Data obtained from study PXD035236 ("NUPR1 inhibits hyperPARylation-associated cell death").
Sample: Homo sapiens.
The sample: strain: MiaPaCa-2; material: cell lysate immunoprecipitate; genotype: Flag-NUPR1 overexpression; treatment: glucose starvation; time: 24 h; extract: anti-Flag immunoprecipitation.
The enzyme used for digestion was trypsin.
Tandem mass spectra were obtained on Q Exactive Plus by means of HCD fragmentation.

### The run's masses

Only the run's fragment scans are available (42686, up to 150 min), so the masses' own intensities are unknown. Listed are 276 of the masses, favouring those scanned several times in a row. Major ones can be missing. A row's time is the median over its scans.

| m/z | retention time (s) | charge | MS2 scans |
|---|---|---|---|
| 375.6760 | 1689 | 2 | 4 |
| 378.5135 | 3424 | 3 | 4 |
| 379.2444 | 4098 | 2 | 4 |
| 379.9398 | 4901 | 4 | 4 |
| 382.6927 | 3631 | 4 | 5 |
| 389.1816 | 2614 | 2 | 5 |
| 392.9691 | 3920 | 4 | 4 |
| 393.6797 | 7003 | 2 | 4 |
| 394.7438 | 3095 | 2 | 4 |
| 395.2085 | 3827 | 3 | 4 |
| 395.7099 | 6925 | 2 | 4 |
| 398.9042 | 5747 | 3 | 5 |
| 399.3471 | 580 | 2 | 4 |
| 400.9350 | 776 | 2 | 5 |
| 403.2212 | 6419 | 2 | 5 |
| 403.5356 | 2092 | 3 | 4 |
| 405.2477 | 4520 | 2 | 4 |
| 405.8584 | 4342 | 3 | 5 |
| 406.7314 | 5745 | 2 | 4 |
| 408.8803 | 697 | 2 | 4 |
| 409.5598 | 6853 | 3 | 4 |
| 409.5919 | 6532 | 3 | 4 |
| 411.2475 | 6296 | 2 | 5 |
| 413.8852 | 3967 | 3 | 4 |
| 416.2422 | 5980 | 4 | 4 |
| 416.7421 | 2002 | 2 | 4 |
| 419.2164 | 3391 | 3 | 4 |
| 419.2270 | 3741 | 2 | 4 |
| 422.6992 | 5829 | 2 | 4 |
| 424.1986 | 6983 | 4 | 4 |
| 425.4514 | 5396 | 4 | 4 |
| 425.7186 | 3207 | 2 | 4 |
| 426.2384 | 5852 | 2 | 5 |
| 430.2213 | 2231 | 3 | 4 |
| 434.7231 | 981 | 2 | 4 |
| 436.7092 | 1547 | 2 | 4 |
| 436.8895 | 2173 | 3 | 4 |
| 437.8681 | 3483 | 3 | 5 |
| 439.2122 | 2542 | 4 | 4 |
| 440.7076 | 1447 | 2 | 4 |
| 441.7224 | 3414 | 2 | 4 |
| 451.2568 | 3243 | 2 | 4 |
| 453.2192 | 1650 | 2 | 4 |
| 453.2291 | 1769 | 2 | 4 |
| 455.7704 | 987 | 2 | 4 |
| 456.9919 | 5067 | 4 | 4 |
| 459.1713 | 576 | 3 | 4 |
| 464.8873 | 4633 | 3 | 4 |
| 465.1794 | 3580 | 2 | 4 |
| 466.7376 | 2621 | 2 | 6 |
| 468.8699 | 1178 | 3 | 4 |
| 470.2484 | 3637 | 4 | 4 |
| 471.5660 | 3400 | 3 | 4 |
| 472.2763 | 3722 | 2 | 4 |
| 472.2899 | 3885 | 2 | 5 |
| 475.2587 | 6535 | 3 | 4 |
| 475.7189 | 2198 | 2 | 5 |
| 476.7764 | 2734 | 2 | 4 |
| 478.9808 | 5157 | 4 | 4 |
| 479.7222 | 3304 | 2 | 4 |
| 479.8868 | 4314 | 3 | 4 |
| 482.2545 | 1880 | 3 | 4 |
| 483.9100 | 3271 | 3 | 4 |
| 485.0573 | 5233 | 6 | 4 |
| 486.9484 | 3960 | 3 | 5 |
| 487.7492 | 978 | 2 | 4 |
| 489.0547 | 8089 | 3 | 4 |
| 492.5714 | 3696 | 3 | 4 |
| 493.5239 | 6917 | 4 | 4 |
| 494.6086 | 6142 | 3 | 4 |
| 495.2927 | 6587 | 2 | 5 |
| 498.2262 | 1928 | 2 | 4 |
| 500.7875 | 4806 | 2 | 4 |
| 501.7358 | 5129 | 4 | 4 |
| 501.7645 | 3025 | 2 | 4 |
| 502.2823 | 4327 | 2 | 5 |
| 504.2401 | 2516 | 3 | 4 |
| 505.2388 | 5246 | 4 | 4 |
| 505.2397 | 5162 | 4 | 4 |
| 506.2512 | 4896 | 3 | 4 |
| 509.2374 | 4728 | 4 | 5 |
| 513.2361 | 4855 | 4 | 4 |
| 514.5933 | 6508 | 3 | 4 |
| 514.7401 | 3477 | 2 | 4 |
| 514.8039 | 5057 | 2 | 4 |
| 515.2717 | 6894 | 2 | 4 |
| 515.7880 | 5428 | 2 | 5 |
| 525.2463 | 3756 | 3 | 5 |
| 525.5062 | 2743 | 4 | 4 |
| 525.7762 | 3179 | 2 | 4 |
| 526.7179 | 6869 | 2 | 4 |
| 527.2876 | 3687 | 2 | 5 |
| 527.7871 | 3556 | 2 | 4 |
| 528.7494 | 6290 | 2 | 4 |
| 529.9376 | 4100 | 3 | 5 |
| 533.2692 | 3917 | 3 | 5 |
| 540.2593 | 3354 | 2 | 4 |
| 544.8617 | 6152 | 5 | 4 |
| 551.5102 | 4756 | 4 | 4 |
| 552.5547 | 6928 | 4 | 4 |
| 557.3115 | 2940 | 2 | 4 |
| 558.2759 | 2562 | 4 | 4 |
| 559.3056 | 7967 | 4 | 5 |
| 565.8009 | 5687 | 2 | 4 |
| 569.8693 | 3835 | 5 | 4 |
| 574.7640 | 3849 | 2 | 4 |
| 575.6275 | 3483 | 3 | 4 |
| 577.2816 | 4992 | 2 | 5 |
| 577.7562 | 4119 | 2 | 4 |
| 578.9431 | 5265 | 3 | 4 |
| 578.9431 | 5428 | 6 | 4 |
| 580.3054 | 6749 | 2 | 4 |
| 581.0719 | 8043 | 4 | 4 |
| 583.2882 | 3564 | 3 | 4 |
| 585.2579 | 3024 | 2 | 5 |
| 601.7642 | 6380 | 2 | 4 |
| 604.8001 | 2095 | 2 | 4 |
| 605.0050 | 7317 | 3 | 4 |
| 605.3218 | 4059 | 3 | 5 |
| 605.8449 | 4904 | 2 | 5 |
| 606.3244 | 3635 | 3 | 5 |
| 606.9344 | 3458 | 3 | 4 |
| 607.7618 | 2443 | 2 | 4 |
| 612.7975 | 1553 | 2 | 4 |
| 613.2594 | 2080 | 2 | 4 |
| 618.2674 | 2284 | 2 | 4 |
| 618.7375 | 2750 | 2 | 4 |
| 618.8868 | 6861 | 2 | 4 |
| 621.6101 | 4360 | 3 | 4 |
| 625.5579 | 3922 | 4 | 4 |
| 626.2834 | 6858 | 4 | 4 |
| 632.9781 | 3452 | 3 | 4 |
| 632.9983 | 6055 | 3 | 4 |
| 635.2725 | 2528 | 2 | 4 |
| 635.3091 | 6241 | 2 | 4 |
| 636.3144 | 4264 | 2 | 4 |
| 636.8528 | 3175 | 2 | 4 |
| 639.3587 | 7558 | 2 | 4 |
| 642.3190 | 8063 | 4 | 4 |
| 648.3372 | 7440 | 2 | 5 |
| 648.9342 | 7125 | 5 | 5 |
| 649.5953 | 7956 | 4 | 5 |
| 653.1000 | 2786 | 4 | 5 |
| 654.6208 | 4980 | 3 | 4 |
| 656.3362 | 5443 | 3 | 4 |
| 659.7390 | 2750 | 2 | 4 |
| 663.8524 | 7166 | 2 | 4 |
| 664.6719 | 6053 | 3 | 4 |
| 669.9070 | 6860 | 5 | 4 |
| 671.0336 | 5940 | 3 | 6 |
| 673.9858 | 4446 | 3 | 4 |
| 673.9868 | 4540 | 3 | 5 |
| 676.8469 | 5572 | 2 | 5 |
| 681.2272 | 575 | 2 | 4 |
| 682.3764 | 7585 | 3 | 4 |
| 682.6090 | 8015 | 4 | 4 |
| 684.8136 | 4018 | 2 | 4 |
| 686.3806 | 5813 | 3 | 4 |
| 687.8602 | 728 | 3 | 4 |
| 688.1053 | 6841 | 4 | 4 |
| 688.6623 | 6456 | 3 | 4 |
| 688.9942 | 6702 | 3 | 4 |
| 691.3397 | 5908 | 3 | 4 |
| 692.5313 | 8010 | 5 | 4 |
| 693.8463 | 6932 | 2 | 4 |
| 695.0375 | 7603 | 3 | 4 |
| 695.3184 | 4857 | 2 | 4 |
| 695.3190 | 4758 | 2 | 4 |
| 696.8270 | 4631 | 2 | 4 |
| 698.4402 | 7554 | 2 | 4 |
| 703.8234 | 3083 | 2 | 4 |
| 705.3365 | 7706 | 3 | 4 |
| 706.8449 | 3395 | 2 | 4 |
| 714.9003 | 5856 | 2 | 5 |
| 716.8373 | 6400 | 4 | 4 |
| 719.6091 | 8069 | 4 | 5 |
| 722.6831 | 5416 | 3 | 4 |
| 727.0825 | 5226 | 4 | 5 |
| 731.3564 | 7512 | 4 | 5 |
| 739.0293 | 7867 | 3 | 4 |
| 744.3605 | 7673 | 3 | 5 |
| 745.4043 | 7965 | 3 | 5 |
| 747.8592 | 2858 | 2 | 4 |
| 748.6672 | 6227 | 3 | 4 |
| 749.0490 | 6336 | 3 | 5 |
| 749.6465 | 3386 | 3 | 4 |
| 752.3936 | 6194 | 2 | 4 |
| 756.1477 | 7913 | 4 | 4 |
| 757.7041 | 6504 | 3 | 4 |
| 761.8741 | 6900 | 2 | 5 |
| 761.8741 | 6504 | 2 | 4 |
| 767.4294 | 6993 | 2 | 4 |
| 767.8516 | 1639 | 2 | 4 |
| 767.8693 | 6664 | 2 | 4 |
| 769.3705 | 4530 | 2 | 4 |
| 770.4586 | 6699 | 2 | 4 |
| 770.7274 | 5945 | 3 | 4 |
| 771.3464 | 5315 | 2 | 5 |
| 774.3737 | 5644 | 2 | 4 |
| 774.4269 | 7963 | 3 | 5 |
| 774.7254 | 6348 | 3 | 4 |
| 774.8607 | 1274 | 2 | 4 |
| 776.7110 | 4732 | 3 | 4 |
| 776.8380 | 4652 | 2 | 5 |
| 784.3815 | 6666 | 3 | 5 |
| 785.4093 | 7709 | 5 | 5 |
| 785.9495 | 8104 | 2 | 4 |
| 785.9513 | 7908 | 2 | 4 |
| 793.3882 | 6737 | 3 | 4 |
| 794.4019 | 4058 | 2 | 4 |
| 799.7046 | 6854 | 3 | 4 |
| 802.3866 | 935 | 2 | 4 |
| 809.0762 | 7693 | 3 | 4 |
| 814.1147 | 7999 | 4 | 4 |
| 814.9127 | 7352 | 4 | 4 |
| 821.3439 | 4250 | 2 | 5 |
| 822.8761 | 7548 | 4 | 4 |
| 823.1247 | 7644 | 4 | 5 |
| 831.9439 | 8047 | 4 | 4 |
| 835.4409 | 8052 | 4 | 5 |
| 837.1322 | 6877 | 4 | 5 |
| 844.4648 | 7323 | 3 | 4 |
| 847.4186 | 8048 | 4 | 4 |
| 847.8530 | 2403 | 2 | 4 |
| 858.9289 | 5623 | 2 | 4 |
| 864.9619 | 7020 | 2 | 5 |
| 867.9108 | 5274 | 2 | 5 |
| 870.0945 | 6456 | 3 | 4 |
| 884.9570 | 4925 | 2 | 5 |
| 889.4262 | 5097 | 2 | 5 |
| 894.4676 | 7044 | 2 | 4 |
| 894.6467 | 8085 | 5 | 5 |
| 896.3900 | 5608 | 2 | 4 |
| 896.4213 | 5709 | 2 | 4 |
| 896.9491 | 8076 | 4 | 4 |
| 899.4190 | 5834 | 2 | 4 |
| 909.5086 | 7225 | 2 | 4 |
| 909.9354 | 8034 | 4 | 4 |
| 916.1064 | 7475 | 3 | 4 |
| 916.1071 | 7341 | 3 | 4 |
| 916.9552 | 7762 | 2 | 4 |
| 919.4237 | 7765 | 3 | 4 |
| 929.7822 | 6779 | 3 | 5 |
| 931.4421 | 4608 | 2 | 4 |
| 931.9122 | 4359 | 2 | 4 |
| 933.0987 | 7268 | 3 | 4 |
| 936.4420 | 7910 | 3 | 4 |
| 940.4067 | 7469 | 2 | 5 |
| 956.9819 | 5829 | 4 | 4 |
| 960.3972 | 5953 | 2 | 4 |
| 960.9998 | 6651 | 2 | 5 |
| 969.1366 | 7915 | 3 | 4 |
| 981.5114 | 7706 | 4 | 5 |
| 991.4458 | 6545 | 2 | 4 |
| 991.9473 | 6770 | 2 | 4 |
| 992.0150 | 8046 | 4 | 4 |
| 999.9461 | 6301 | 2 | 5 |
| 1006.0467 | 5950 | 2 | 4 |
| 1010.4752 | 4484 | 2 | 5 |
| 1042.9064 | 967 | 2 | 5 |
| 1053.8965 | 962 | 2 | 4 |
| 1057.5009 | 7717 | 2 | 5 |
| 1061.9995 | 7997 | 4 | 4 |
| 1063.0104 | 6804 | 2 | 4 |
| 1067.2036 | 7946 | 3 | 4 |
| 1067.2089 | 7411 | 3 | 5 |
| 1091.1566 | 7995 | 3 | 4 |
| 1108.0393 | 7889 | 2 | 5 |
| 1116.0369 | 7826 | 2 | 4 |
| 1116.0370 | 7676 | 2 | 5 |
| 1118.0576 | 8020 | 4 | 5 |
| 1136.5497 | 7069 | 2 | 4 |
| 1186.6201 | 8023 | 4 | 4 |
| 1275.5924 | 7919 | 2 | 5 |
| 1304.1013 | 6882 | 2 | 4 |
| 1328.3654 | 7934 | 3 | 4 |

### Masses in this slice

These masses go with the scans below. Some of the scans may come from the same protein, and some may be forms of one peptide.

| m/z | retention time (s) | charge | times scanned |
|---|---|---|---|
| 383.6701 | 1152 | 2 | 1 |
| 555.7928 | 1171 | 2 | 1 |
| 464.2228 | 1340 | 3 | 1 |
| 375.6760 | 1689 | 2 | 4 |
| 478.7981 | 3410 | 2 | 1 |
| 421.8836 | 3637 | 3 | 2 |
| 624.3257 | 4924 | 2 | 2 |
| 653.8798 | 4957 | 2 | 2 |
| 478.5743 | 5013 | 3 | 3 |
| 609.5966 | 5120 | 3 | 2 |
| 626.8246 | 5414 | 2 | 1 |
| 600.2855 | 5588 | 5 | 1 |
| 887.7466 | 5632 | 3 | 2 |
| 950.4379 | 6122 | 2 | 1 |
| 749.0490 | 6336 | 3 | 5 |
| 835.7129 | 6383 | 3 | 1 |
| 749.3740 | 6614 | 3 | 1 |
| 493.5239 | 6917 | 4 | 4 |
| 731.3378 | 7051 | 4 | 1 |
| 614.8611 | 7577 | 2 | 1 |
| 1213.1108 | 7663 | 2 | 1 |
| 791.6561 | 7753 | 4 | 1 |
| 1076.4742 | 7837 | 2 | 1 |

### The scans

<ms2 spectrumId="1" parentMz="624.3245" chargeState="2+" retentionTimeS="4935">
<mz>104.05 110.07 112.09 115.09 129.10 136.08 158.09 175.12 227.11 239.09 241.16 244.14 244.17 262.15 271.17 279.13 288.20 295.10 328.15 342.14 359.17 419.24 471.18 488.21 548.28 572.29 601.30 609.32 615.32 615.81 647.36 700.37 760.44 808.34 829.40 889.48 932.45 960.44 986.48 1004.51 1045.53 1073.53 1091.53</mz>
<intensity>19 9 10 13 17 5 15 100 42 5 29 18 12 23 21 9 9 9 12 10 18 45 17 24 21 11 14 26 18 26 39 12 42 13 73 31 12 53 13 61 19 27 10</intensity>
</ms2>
Assignment: SRDEIVEMIR, 99%
Matched peaks: 104.05: imm. M, 112.09: imm. R-NH3, 158.09: y1-NH3, 175.12: y1, 227.11: b2-NH3, 244.14: b2, 271.17: y2-NH3, 288.20: y2, 342.14: b3-NH3, 359.17: b3, 419.24: y3, 471.18: b4-NH3, 488.21: b4, 548.28: y4, 572.29: y9-NH3 2+, 601.30: b5, 615.32: precursor-H2O 2+, 615.81: precursor-NH3 2+, 647.36: y5, 700.37: b6, 760.44: y6, 829.40: b7, 889.48: y7, 932.45: a8, 960.44: b8, 1004.51: y8, 1045.53: a9, 1073.53: b9

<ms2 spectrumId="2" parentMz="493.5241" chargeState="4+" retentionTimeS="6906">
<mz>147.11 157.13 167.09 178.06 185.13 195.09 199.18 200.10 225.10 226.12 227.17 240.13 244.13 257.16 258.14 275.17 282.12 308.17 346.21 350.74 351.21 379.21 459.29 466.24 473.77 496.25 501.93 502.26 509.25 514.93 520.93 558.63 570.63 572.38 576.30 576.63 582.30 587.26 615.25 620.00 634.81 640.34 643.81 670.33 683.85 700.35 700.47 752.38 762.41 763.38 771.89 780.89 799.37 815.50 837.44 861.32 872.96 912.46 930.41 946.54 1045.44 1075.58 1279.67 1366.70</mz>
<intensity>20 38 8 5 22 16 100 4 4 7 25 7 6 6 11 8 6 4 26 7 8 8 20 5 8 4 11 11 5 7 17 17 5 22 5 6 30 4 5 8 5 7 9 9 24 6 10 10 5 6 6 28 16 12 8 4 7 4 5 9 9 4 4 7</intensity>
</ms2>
Assignment: IIALGHSGFEMDKLIAQK, 99%
Matched peaks: 147.11: y1, 157.13: int(IA-CO), 167.09: int(GH-CO), 185.13: int(IA), 195.09: int(GH), 199.18: a2, 200.10: int(AQ), 225.10: int(HS), 227.17: b2, 244.13: int(DK), 257.16: y2-H2O, 258.14: y2-NH3, 275.17: y2, 282.12: int(GHS), 308.17: int(LGH), 346.21: y3, 350.74: y6 2+, 379.21: int(ALGH), 459.29: y4, 473.77: y8 2+, 501.93: y13 3+, 502.26: y13 3+ isotope, 520.93: y14 3+, 558.63: y15 3+, 572.38: y5, 582.30: y16 3+, 620.00: y17 3+, 640.34: y11 2+, 683.85: y12 2+, 700.35: b13 2+, 700.47: y6, 752.38: y13 2+, 771.89: y14-H2O 2+, 780.89: y14 2+, 815.50: y7, 837.44: y15 2+, 872.96: y16 2+, 946.54: y8, 1075.58: y9, 1279.67: y11, 1366.70: y12

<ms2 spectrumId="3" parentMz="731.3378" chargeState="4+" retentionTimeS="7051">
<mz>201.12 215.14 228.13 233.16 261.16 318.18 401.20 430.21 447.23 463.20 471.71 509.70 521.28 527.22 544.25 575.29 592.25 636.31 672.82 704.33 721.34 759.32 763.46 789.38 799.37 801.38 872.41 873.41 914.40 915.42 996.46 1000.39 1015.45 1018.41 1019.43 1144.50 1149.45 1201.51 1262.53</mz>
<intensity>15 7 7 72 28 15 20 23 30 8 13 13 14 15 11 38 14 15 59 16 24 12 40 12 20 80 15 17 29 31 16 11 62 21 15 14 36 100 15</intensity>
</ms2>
Assignment: SSQHSLC(cam)SMMIVDTPGFQNPEQGGSAR picked at isotope +1, 90%
Matched peaks: 201.12: int(SL), 401.20: y8 2+, 430.21: y5-NH3, 447.23: y5, 509.70: b9 2+, 527.22: b5, 544.25: int(PGFQN), 575.29: y6, 672.82: y13 2+, 704.33: y7, 801.38: y8, 915.42: y9, 1000.39: b9-H2O, 1018.41: b9, 1149.45: b10, 1262.53: b11

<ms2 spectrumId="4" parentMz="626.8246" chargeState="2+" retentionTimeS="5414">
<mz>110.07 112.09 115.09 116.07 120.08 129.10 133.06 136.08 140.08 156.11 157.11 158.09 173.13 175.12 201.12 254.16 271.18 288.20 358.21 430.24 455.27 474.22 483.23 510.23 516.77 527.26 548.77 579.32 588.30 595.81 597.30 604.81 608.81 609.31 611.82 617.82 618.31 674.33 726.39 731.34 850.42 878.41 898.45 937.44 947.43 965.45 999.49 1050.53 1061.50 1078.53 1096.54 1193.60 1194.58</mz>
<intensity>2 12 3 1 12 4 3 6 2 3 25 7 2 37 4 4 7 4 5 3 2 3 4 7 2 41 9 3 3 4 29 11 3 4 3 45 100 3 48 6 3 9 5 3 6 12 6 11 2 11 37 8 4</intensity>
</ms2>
Assignment: RPTGDFGFSLR, 99%
Matched peaks: 112.09: imm. R-NH3, 120.08: imm. F, 157.11: y1-H2O, 158.09: y1-NH3, 173.13: int(SL-CO), 175.12: y1, 201.12: int(SL), 254.16: b2, 271.18: y2-NH3, 288.20: y2, 358.21: y3-NH3, 474.22: b9-H2O 2+, 483.23: b9 2+, 510.23: b5-NH3, 527.26: b5, 548.77: y10 2+, 579.32: y5, 617.82: precursor-H2O 2+, 618.31: precursor-NH3 2+, 674.33: b6, 726.39: y6, 731.34: b7, 850.42: a8, 878.41: b8, 898.45: y8, 947.43: b9-H2O, 965.45: b9, 999.49: y9, 1050.53: a10, 1061.50: b10-NH3, 1078.53: b10, 1096.54: y10

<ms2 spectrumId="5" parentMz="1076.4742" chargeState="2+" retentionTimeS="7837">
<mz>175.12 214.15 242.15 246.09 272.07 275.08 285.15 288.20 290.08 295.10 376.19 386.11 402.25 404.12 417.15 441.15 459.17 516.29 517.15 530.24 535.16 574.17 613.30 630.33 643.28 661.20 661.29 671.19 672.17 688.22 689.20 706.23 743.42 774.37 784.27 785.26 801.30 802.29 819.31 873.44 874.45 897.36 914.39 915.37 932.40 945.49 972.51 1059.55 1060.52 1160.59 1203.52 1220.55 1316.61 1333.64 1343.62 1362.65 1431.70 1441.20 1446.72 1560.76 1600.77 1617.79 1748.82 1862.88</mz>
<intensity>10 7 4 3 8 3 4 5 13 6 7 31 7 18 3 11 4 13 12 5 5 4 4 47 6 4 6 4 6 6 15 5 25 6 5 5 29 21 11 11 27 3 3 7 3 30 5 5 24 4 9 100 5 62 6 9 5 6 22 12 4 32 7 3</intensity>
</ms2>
Assignment: EC(cam)NMGNLIC(cam)DAMINNNLR, 99%
Matched peaks: 175.12: y1, 246.09: int(NM), 272.07: b2-H2O, 275.08: int(C(cam)N), 285.15: int(GNL), 288.20: y2, 290.08: b2, 386.11: b3-H2O, 402.25: y3, 404.12: b3, 417.15: int(NMGN), 516.29: y4, 517.15: b4-H2O, 535.16: b4, 574.17: b5-H2O, 613.30: y5-NH3, 630.33: y5, 688.22: b6-H2O, 689.20: b6-NH3, 706.23: b6, 743.42: y6, 801.30: b7-H2O, 802.29: b7-NH3, 819.31: b7, 874.45: y7, 914.39: b8-H2O, 915.37: b8-NH3, 932.40: b8, 945.49: y8, 1060.52: y9, 1203.52: y10-NH3, 1220.55: y10, 1316.61: y11-NH3, 1333.64: y11, 1446.72: y12, 1560.76: y13, 1600.77: y14-NH3, 1617.79: y14, 1748.82: y15, 1862.88: y16

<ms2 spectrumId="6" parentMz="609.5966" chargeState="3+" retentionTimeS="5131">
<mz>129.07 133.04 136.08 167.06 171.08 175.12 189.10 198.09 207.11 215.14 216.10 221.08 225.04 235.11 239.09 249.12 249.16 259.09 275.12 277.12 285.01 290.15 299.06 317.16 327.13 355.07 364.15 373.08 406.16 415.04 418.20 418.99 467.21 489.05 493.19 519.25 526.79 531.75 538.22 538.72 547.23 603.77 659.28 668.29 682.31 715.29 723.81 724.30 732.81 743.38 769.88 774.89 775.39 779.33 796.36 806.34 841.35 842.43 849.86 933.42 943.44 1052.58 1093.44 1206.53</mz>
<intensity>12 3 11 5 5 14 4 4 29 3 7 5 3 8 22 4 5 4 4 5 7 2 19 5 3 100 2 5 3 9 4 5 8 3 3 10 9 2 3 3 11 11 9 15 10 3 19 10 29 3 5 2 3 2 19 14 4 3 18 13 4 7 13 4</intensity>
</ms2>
Assignment: GASFEELC(cam)HNYTQDR, 99%
Matched peaks: 129.07: b2, 133.04: imm. C(cam), 136.08: imm. Y, 175.12: y1, 198.09: b3-H2O, 207.11: int(SF-CO), 216.10: b3, 235.11: int(SF), 249.12: int(FE-CO), 259.09: int(EE), 277.12: int(FE), 290.15: y2, 364.15: int(SFE), 406.16: int(FEE), 418.20: y3, 467.21: y7 2+, 493.19: int(SFEE), 519.25: y4, 538.22: y8-H2O 2+, 538.72: y8-NH3 2+, 547.23: y8 2+, 603.77: y9 2+, 659.28: y10-H2O 2+, 668.29: y10 2+, 682.31: y5, 723.81: y11-H2O 2+, 724.30: y11-NH3 2+, 732.81: y11 2+, 779.33: y6-NH3, 796.36: y6, 806.34: y12 2+, 841.35: y13-NH3 2+, 849.86: y13 2+, 933.42: y7, 1093.44: y8, 1206.53: y9

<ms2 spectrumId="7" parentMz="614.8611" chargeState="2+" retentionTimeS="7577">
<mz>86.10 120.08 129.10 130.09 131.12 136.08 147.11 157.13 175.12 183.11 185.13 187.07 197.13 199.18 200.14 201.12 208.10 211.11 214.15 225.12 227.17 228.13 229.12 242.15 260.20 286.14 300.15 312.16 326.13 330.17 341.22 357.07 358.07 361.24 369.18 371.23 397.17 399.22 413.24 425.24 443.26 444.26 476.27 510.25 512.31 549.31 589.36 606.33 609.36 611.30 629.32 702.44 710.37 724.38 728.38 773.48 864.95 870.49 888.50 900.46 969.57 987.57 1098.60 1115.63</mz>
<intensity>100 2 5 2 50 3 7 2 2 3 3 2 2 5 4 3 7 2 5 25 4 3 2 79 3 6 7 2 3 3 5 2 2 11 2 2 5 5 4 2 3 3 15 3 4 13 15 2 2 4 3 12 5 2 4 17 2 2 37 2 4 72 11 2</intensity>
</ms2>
Assignment: LQVDALIDTIK, 99%
Matched peaks: 86.10: imm. L/I, 129.10: y1-H2O, 130.09: y1-NH3, 147.11: y1, 157.13: int(AL-CO), 185.13: int(AL), 187.07: int(DA), 199.18: int(LI-CO), 200.14: int(QV-CO), 201.12: int(ID-CO), 214.15: a2, 225.12: b2-NH3, 227.17: int(LI), 228.13: int(QV), 229.12: int(ID), 242.15: b2, 260.20: y2, 286.14: int(VDA), 300.15: int(DAL), 312.16: int(IDT-H2O), 330.17: int(IDT), 341.22: b3, 361.24: y3, 399.22: int(VDAL), 413.24: int(DALI), 476.27: y4, 510.25: b5-NH3, 549.31: y10-H2O 2+, 589.36: y5, 702.44: y6, 773.48: y7, 870.49: y8-H2O, 888.50: y8, 969.57: y9-H2O, 987.57: y9, 1098.60: y10-NH3, 1115.63: y10

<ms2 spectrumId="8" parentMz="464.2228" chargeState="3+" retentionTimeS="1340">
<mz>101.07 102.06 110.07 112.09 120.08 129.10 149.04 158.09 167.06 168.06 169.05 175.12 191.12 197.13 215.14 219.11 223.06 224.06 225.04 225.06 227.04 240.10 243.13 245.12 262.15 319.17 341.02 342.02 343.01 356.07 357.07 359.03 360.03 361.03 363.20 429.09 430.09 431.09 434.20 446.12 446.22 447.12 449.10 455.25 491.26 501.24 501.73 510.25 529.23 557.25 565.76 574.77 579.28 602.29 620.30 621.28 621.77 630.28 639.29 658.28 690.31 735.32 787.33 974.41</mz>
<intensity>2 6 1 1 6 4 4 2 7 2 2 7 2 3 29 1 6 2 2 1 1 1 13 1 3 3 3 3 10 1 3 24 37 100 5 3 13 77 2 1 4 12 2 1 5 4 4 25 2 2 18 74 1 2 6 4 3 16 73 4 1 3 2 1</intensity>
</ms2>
Assignment: LEEQRDEQTSR, 99%
Matched peaks: 101.07: imm. Q, 102.06: imm. E, 112.09: imm. R-NH3, 158.09: y1-NH3, 175.12: y1, 215.14: a2, 243.13: b2, 245.12: y2-NH3, 262.15: y2, 363.20: y3, 446.22: y7 2+, 491.26: y4, 501.24: y8-H2O 2+, 501.73: y8-NH3 2+, 510.25: y8 2+, 529.23: int(EQRD), 565.76: y9-H2O 2+, 574.77: y9 2+, 602.29: y5-H2O, 620.30: y5, 630.28: y10-H2O 2+, 639.29: y10 2+, 735.32: y6

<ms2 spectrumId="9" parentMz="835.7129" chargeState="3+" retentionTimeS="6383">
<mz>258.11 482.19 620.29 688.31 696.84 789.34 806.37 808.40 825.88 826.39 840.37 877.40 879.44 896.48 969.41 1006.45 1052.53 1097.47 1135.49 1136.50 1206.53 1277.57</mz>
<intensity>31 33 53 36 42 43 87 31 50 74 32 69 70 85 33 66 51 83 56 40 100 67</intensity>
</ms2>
Assignment: EPSDAKTEEQIAAEEAWNETEK, 90%
Matched peaks: 258.11: int(EQ), 482.19: b5-H2O, 620.29: y5, 789.34: y6-NH3, 806.37: y6, 840.37: b8-H2O, 877.40: y7, 969.41: b9-H2O, 1006.45: y8, 1097.47: b10-H2O, 1135.49: y9, 1206.53: y10, 1277.57: y11

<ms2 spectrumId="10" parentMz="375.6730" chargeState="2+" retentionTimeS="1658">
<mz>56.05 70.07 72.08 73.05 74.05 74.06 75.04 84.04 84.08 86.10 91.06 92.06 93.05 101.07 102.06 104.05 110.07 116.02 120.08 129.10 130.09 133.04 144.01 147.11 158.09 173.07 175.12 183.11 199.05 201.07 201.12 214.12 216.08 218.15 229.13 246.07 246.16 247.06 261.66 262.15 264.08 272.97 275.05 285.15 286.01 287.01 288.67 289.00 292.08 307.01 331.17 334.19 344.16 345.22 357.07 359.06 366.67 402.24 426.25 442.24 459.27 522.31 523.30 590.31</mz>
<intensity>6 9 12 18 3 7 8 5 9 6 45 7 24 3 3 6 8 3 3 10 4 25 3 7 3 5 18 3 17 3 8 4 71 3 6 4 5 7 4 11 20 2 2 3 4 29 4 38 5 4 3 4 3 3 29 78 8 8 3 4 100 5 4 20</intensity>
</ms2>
Assignment: C(cam)MGGVAR, 99%
Matched peaks: 72.08: imm. V, 104.05: imm. M, 133.04: a1, 158.09: y1-NH3, 175.12: y1, 214.12: int(GGV), 229.13: y2-NH3, 246.16: y2, 264.08: a2, 285.15: int(GGVA), 292.08: b2, 345.22: y3, 366.67: precursor-H2O 2+, 402.24: y4, 442.24: y5-NH3, 459.27: y5, 590.31: y6

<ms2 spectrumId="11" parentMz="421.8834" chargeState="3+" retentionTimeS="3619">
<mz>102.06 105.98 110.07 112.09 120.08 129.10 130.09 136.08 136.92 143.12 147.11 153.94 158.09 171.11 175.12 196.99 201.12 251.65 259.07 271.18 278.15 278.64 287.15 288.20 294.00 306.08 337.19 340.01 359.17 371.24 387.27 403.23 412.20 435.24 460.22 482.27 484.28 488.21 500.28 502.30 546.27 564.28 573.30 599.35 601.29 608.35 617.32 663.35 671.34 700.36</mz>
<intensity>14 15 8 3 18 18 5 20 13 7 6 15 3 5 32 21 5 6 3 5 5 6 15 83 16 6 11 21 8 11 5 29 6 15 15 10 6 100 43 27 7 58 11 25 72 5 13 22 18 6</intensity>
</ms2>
Against scan 1, the neutral mass is about 15.99 Da heavier. Shared peaks include scan 1's b3, b4, b5, b6, y1 and y2. Moved by the same mass: that scan's y3 to 435.24, y4 to 564.28, y5 to 663.35.
Assignment: SRDEIVEM(ox)IR, 99%
Matched peaks: 102.06: imm. E, 112.09: imm. R-NH3, 158.09: y1-NH3, 175.12: y1, 271.18: y2-NH3, 288.20: y2, 359.17: b3, 371.24: y3-CH4SO, 435.24: y3, 460.22: a4, 488.21: b4, 500.28: y4-CH4SO, 546.27: y4-H2O, 564.28: y4, 573.30: a5, 599.35: y5-CH4SO, 601.29: b5, 663.35: y5, 700.36: b6

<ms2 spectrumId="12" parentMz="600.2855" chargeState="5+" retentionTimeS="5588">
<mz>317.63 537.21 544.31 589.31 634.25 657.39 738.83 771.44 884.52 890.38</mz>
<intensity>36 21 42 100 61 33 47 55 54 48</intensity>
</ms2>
Assignment: VKLDHDGAILDVDEDDVEKANAPSC(cam)DR picked at isotope +1, 60%
Matched peaks: 317.63: y5 2+, 537.21: y4, 589.31: b11 2+, 738.83: y13 2+, 890.38: y8

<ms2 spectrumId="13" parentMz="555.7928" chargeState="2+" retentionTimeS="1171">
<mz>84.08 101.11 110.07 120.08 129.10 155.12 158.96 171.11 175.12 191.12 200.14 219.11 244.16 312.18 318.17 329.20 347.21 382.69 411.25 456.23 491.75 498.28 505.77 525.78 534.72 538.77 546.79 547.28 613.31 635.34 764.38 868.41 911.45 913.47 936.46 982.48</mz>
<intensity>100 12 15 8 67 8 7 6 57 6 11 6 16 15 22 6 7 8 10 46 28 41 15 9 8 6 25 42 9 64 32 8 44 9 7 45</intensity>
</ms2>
Assignment: KAFEHSVHR, 99%
Matched peaks: 84.08: imm. K-NH3, 101.11: a1, 110.07: imm. H, 120.08: imm. F, 175.12: y1, 191.12: int(AF-CO), 200.14: b2, 219.11: int(AF), 312.18: y2, 318.17: y5 2+, 329.20: b3-H2O, 347.21: b3, 382.69: y6 2+, 411.25: y3, 456.23: y7 2+, 491.75: y8 2+, 498.28: y4, 546.79: precursor-H2O 2+, 547.28: precursor-NH3 2+, 613.31: b5, 635.34: y5, 764.38: y6, 911.45: y7, 936.46: b8, 982.48: y8

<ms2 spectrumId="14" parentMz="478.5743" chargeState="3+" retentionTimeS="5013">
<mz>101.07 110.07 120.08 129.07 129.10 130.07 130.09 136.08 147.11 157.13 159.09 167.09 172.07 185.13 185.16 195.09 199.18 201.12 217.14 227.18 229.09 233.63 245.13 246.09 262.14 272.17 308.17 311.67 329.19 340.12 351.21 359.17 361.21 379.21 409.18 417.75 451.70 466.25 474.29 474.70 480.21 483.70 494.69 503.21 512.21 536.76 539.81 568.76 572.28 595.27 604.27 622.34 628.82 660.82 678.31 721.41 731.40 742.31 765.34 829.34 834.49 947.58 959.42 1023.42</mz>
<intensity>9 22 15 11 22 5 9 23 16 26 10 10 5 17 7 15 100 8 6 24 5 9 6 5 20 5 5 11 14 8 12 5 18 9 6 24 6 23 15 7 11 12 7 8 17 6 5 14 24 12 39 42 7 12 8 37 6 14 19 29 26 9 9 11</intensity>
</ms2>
Relative to scan 2, this peptide measures about 537.37 Da lighter. Shared peaks include scan 2's b2 and y1. Shifted by that mass, divided by the ion's charge: that scan's y8 to 409.18 (y3 here), y11 to 742.31 (y6 here), y12 to 829.34 (y7 here), y13 2+ to 483.70 (y8 2+ here), y14 2+ to 512.21 (y9 2+ here).
Assignment: IIALGHSGFEM(ox)DK, 99%
Matched peaks: 110.07: imm. H, 120.08: imm. F, 129.10: y1-H2O, 130.09: y1-NH3, 147.11: y1, 157.13: int(IA-CO), 167.09: int(GH-CO), 185.13: int(IA), 195.09: int(GH), 199.18: a2, 227.18: b2, 262.14: y2, 308.17: int(LGH), 379.21: int(ALGH), 409.18: y3, 451.70: y8-CH4SO 2+, 474.70: y8-H2O 2+, 480.21: y9-CH4SO 2+, 483.70: y8 2+, 503.21: y9-H2O 2+, 512.21: y9 2+, 536.76: y10-CH4SO 2+, 568.76: y10 2+, 572.28: y11-CH4SO 2+, 595.27: y11-H2O 2+, 604.27: y11 2+, 628.82: y12-CH4SO 2+, 660.82: y12 2+, 678.31: y6-CH4SO, 742.31: y6, 765.34: y7-CH4SO, 829.34: y7, 959.42: y9-CH4SO, 1023.42: y9
Likely co-fragmented peptide: AGNNMLLVGVHGPR (3+), giving 129.07: b2, 272.17: y2, 329.19: y3, 466.25: y4, 622.34: y6, 721.41: y7, 834.49: y8, 947.58: y9

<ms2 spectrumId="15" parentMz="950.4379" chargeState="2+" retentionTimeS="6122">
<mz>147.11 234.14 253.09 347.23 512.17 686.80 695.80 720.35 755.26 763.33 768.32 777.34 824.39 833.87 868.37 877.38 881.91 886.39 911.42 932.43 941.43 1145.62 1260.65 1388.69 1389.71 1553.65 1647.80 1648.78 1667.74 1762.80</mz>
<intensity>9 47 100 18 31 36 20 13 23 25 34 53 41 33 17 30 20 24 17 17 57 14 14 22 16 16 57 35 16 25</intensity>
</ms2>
Assignment: no reliable match

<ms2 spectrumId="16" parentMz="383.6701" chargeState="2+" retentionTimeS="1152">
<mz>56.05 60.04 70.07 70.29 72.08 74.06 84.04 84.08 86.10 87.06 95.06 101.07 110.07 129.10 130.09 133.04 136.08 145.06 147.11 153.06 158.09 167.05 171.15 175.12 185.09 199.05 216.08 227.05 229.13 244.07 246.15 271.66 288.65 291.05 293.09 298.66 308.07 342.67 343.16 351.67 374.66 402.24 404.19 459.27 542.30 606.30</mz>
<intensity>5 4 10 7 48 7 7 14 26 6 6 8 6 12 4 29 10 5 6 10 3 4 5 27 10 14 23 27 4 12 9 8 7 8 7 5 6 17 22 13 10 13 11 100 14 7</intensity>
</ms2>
Against scan 10, the neutral mass is about 15.99 Da heavier. Shared peaks include that scan's y1, y2, y4 and y5. Moved by the same mass: scan 10's b2 to 308.07, y6 to 606.30.
Assignment: C(cam)M(ox)GGVAR, 99%
Matched peaks: 72.08: imm. V, 133.04: a1, 158.09: y1-NH3, 175.12: y1, 229.13: y2-NH3, 244.07: b2-CH4SO, 246.15: y2, 308.07: b2, 351.67: precursor-CH4SO 2+, 374.66: precursor-H2O 2+, 402.24: y4, 459.27: y5, 542.30: y6-CH4SO, 606.30: y6

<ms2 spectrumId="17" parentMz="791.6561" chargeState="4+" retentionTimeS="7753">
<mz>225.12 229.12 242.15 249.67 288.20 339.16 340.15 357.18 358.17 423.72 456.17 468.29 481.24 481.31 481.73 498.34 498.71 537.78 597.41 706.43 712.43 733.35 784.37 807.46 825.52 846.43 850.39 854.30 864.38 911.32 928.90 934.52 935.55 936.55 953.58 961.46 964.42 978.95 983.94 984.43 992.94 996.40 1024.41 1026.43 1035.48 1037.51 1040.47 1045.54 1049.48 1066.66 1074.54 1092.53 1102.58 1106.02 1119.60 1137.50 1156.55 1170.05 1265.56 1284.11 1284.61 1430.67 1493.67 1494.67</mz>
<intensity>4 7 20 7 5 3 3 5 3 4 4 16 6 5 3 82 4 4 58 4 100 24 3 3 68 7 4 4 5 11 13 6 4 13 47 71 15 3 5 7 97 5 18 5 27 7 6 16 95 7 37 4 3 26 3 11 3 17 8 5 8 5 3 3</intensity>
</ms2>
Assignment: RVSSSSELDLPSGDHC(cam)EAGLLQLDVPLLR, 99%
Matched peaks: 229.12: int(LD), 242.15: int(LQ), 249.67: y4 2+, 288.20: y2, 357.18: int(QLD), 358.17: b7-H2O 2+, 423.72: b8 2+, 468.29: y8-H2O 2+, 481.31: y4-NH3, 498.34: y4, 537.78: b10 2+, 597.41: y5, 712.43: y6, 733.35: b7, 784.37: b15 2+, 825.52: y7, 846.43: b8, 864.38: b16 2+, 928.90: b17 2+, 936.55: y8-NH3, 953.58: y8, 961.46: b9, 964.42: b18 2+, 983.94: b19-H2O 2+, 984.43: b19-NH3 2+, 992.94: b19 2+, 1040.47: b20-H2O 2+, 1045.54: y19 2+, 1049.48: b20 2+, 1066.66: y9, 1074.54: b10, 1106.02: b21 2+, 1170.05: b22 2+, 1284.11: b24 2+, 1284.61: b24 2+ isotope, 1430.67: b14

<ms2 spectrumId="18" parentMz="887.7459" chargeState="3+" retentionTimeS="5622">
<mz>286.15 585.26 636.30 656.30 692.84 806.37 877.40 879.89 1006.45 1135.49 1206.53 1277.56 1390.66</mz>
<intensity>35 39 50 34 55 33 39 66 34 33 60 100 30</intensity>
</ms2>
Against scan 9, the neutral mass is about 156.10 Da heavier. The peaks in common include scan 9's y6, y7, y8, y9, y10 and y11.
Assignment: REPSDAKTEEQIAAEEAWNETEK, 90%
Matched peaks: 286.15: b2, 585.26: b5, 636.30: b11 2+, 656.30: b6, 692.84: b12 2+, 806.37: y6, 877.40: y7, 879.89: y15-H2O 2+, 1006.45: y8, 1135.49: y9, 1206.53: y10, 1277.56: y11, 1390.66: y12

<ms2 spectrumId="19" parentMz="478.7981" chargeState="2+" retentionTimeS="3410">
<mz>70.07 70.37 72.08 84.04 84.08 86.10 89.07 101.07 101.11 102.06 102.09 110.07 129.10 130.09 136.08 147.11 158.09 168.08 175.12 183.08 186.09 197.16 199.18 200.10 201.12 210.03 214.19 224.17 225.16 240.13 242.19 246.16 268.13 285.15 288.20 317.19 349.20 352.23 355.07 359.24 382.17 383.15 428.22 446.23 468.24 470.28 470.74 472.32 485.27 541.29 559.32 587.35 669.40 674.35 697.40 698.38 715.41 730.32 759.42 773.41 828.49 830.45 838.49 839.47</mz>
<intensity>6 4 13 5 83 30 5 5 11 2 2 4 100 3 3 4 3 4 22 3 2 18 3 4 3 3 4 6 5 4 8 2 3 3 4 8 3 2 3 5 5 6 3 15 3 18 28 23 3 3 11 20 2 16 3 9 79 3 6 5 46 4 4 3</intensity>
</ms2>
Assignment: KIQDLAIR, 99%
Matched peaks: 84.04: imm. Q-NH3, 84.08: imm. K-NH3, 86.10: imm. L/I, 101.07: imm. Q, 101.11: a1, 158.09: y1-NH3, 175.12: y1, 214.19: a2, 224.17: b2-H2O, 225.16: b2-NH3, 242.19: b2, 288.20: y2, 349.20: y6-H2O 2+, 352.23: b3-H2O, 359.24: y3, 468.24: b4-NH3, 470.28: precursor-NH3 2+, 472.32: y4, 485.27: b4, 587.35: y5, 669.40: b6, 697.40: y6-H2O, 698.38: y6-NH3, 715.41: y6, 828.49: y7
Likely co-fragmented peptide: QGVDIEAAR (2+), giving 186.09: b2, 246.16: y2, 285.15: b3, 317.19: y3, 446.23: y4, 559.32: y5, 674.35: y6, 773.41: y7

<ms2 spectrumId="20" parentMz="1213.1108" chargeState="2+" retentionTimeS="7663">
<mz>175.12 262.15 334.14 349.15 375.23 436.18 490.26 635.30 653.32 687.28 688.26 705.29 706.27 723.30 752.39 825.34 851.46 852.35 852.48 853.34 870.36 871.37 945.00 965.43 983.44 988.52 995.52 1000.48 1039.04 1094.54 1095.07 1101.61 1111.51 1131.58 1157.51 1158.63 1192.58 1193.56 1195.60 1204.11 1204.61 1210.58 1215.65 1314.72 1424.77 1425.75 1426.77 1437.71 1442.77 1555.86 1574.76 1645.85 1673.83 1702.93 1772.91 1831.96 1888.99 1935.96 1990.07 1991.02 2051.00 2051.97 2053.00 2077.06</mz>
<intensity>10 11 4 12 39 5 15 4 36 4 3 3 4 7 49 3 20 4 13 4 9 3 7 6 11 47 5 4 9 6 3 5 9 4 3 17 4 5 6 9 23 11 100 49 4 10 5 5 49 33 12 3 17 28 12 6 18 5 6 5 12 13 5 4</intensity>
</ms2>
Assignment: YGQSTGEFLQVGGIHVVYDLSR, 99%
Matched peaks: 175.12: y1, 262.15: y2, 334.14: int(GEF), 349.15: b3, 375.23: y3, 436.18: b4, 490.26: y4, 653.32: y5, 705.29: b7-H2O, 706.27: b7-NH3, 723.30: b7, 752.39: y6, 851.46: y7, 852.35: b8-H2O, 853.34: b8-NH3, 870.36: b8, 945.00: y17 2+, 965.43: b9-H2O, 983.44: b9, 988.52: y8, 995.52: y18 2+, 1039.04: y19 2+, 1101.61: y9, 1111.51: b10, 1131.58: y21 2+, 1158.63: y10, 1204.11: precursor-H2O 2+, 1204.61: precursor-NH3 2+, 1210.58: b11, 1215.65: y11, 1314.72: y12, 1424.77: y13-H2O, 1425.75: y13-NH3, 1437.71: b14, 1442.77: y13, 1555.86: y14, 1574.76: b15, 1673.83: b16, 1702.93: y15, 1772.91: b17, 1831.96: y16, 1888.99: y17, 1935.96: b18, 2051.00: b19, 2077.06: y19

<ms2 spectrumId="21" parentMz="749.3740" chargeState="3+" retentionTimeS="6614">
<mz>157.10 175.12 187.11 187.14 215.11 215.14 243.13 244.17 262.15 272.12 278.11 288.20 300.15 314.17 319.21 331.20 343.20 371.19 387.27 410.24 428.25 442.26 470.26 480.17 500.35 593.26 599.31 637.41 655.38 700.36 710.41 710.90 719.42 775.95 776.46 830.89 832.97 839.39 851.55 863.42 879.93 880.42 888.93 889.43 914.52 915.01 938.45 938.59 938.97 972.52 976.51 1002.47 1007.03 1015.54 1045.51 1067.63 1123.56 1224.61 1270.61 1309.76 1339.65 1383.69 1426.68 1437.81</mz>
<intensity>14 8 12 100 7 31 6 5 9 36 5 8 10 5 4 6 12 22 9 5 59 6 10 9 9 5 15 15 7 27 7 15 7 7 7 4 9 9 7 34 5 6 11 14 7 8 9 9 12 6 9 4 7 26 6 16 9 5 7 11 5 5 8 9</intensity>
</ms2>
Assignment: GVDVVVGGHSN(deam)TFLYTGNPPSK, 98%
Matched peaks: 157.10: b2, 272.12: b3, 314.17: y3-NH3, 331.20: y3, 343.20: a4, 371.19: b4, 410.24: y4-H2O, 428.25: y4, 442.26: a5, 470.26: b5, 599.31: y6, 700.36: y7, 830.89: y16-NH3 2+, 839.39: y16 2+, 863.42: y8, 879.93: y17-H2O 2+, 880.42: y17-NH3 2+, 888.93: y17 2+, 889.43: y17 2+ isotope, 976.51: y9, 1045.51: y20 2+, 1123.56: y10, 1224.61: y11, 1270.61: b13, 1339.65: y12, 1383.69: b14, 1426.68: y13

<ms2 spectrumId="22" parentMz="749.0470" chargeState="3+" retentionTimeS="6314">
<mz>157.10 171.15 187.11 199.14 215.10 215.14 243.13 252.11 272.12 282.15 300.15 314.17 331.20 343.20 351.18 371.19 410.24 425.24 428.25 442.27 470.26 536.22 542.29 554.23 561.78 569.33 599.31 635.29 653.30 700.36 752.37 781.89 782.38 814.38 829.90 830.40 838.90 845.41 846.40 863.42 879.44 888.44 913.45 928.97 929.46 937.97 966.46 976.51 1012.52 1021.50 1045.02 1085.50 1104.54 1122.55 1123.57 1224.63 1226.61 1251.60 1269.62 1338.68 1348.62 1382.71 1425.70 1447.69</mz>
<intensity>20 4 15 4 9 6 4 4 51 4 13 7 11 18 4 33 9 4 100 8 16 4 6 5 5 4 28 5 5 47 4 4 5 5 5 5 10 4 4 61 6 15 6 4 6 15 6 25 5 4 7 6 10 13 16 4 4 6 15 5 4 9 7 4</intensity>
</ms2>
Relative to scan 21, the neutral mass is about 0.98 Da lighter. The peaks in common include scan 21's y3, y4, y6, y7, y8, y9, y10 and y11. Moved by the same mass, divided by the ion's charge: that scan's b13 to 1269.62, b14 to 1382.71, y13 to 1425.70, y16 2+ to 838.90, y17 2+ to 888.44.
Assignment: GVDVVVGGHSNTFLYTGNPPSK, 99%
Matched peaks: 157.10: b2, 171.15: int(VV-CO), 187.11: int(VD-CO), 199.14: int(VV), 215.10: int(VD), 252.11: int(GGH), 272.12: b3, 282.15: int(PPS), 314.17: y3-NH3, 331.20: y3, 343.20: a4, 351.18: int(VGGH), 371.19: b4, 410.24: y4-H2O, 428.25: y4, 442.27: a5, 470.26: b5, 542.29: y5, 561.78: b12 2+, 569.33: b6, 599.31: y6, 700.36: y7, 781.89: y14 2+, 829.90: y16-H2O 2+, 830.40: y16-H2O 2+ isotope, 838.90: y16 2+, 845.41: y8-H2O, 846.40: y8-NH3, 863.42: y8, 879.44: y17-H2O 2+, 888.44: y17 2+, 928.97: y18-H2O 2+, 929.46: y18-NH3 2+, 937.97: y18 2+, 976.51: y9, 1021.50: b11, 1045.02: y20 2+, 1104.54: b12-H2O, 1122.55: b12, 1123.57: y10, 1224.63: y11, 1251.60: b13-H2O, 1269.62: b13, 1382.71: b14, 1425.70: y13

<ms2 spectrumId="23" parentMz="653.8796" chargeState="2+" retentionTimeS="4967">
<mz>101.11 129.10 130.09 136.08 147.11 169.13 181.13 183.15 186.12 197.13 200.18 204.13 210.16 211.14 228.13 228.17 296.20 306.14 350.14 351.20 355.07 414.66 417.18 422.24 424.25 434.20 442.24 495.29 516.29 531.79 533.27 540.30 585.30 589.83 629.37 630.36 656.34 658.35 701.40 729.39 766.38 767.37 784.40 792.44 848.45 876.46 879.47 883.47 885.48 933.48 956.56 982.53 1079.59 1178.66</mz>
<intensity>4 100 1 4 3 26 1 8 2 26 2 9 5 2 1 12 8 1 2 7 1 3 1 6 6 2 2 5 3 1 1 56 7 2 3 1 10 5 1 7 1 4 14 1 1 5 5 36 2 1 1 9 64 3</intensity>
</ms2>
Assignment: KVPVVQAYAFGK, 99%
Matched peaks: 101.11: a1, 129.10: y1-H2O, 130.09: y1-NH3, 136.08: imm. Y, 147.11: y1, 169.13: int(VP-CO), 186.12: y2-H2O, 197.13: int(VP), 200.18: a2, 204.13: y2, 210.16: b2-H2O, 211.14: b2-NH3, 228.13: int(VQ), 228.17: b2, 296.20: int(VPV), 306.14: int(AYA), 351.20: y3, 422.24: y4, 424.25: int(PVVQ), 434.20: int(QAYA), 442.24: y8 2+, 495.29: int(PVVQA), 531.79: y10-NH3 2+, 540.30: y10 2+, 585.30: y5, 589.83: y11 2+, 656.34: y6, 658.35: int(PVVQAY), 767.37: y7-NH3, 784.40: y7, 883.47: y8, 956.56: b9, 982.53: y9, 1079.59: y10, 1178.66: y11

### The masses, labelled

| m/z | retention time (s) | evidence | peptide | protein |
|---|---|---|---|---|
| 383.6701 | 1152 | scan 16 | C(cam)M(ox)GGVAR | NT5E |
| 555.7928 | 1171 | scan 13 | KAFEHSVHR | NT5E |
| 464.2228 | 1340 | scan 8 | LEEQRDEQTSR | MYO18A |
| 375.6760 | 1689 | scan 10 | C(cam)MGGVAR | NT5E |
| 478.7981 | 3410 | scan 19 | KIQDLAIR | MYO18A |
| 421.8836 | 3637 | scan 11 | SRDEIVEM(ox)IR | MYO18A |
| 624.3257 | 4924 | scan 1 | SRDEIVEMIR | MYO18A |
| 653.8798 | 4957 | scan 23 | KVPVVQAYAFGK | NT5E |
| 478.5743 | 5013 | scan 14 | IIALGHSGFEM(ox)DK | NT5E |
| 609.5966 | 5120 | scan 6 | GASFEELC(cam)HNYTQDR | MYO18A |
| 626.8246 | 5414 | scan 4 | RPTGDFGFSLR | MYO18A |
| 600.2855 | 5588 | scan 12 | VKLDHDGAILDVDEDDVEKANAPSC(cam)DR picked at isotope +1 (uncertain) | MYO18A, if the peptide is right |
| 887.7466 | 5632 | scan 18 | REPSDAKTEEQIAAEEAWNETEK | MYO18A |
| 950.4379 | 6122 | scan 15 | unknown | - |
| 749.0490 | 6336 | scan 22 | GVDVVVGGHSNTFLYTGNPPSK | NT5E |
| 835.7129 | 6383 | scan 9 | EPSDAKTEEQIAAEEAWNETEK | MYO18A |
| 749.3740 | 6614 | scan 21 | GVDVVVGGHSN(deam)TFLYTGNPPSK | NT5E |
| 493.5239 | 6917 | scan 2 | IIALGHSGFEMDKLIAQK | NT5E |
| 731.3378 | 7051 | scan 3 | SSQHSLC(cam)SMMIVDTPGFQNPEQGGSAR picked at isotope +1 | MYO18A |
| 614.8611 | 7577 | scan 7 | LQVDALIDTIK | MYO18A |
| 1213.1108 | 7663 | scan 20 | YGQSTGEFLQVGGIHVVYDLSR | NT5E |
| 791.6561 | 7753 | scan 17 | RVSSSSELDLPSGDHC(cam)EAGLLQLDVPLLR | MYO18A |
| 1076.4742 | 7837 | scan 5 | EC(cam)NMGNLIC(cam)DAMINNNLR | NT5E |

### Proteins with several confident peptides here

- Scans 1, 3, 4, 6, 7, 8, 9, 11, 17, 18 and 19: 10 peptides of Unconventional myosin-XVIIIa (MYO18A, Q92614). These scans cover residues 226-236, 288-297, 329-351, 777-818, 1027-1037, 1065-1093, 1180-1190 and 1212-1219 of its 2054 residues. Scan 12 may belong here too.
- Scans 2, 5, 10, 13, 14, 16, 20, 21, 22 and 23: 8 peptides of 5'-nucleotidase (NT5E, P21589). These scans cover residues 57-63, 215-232, 235-256, 274-285, 357-374 and 433-463 of its 574 residues.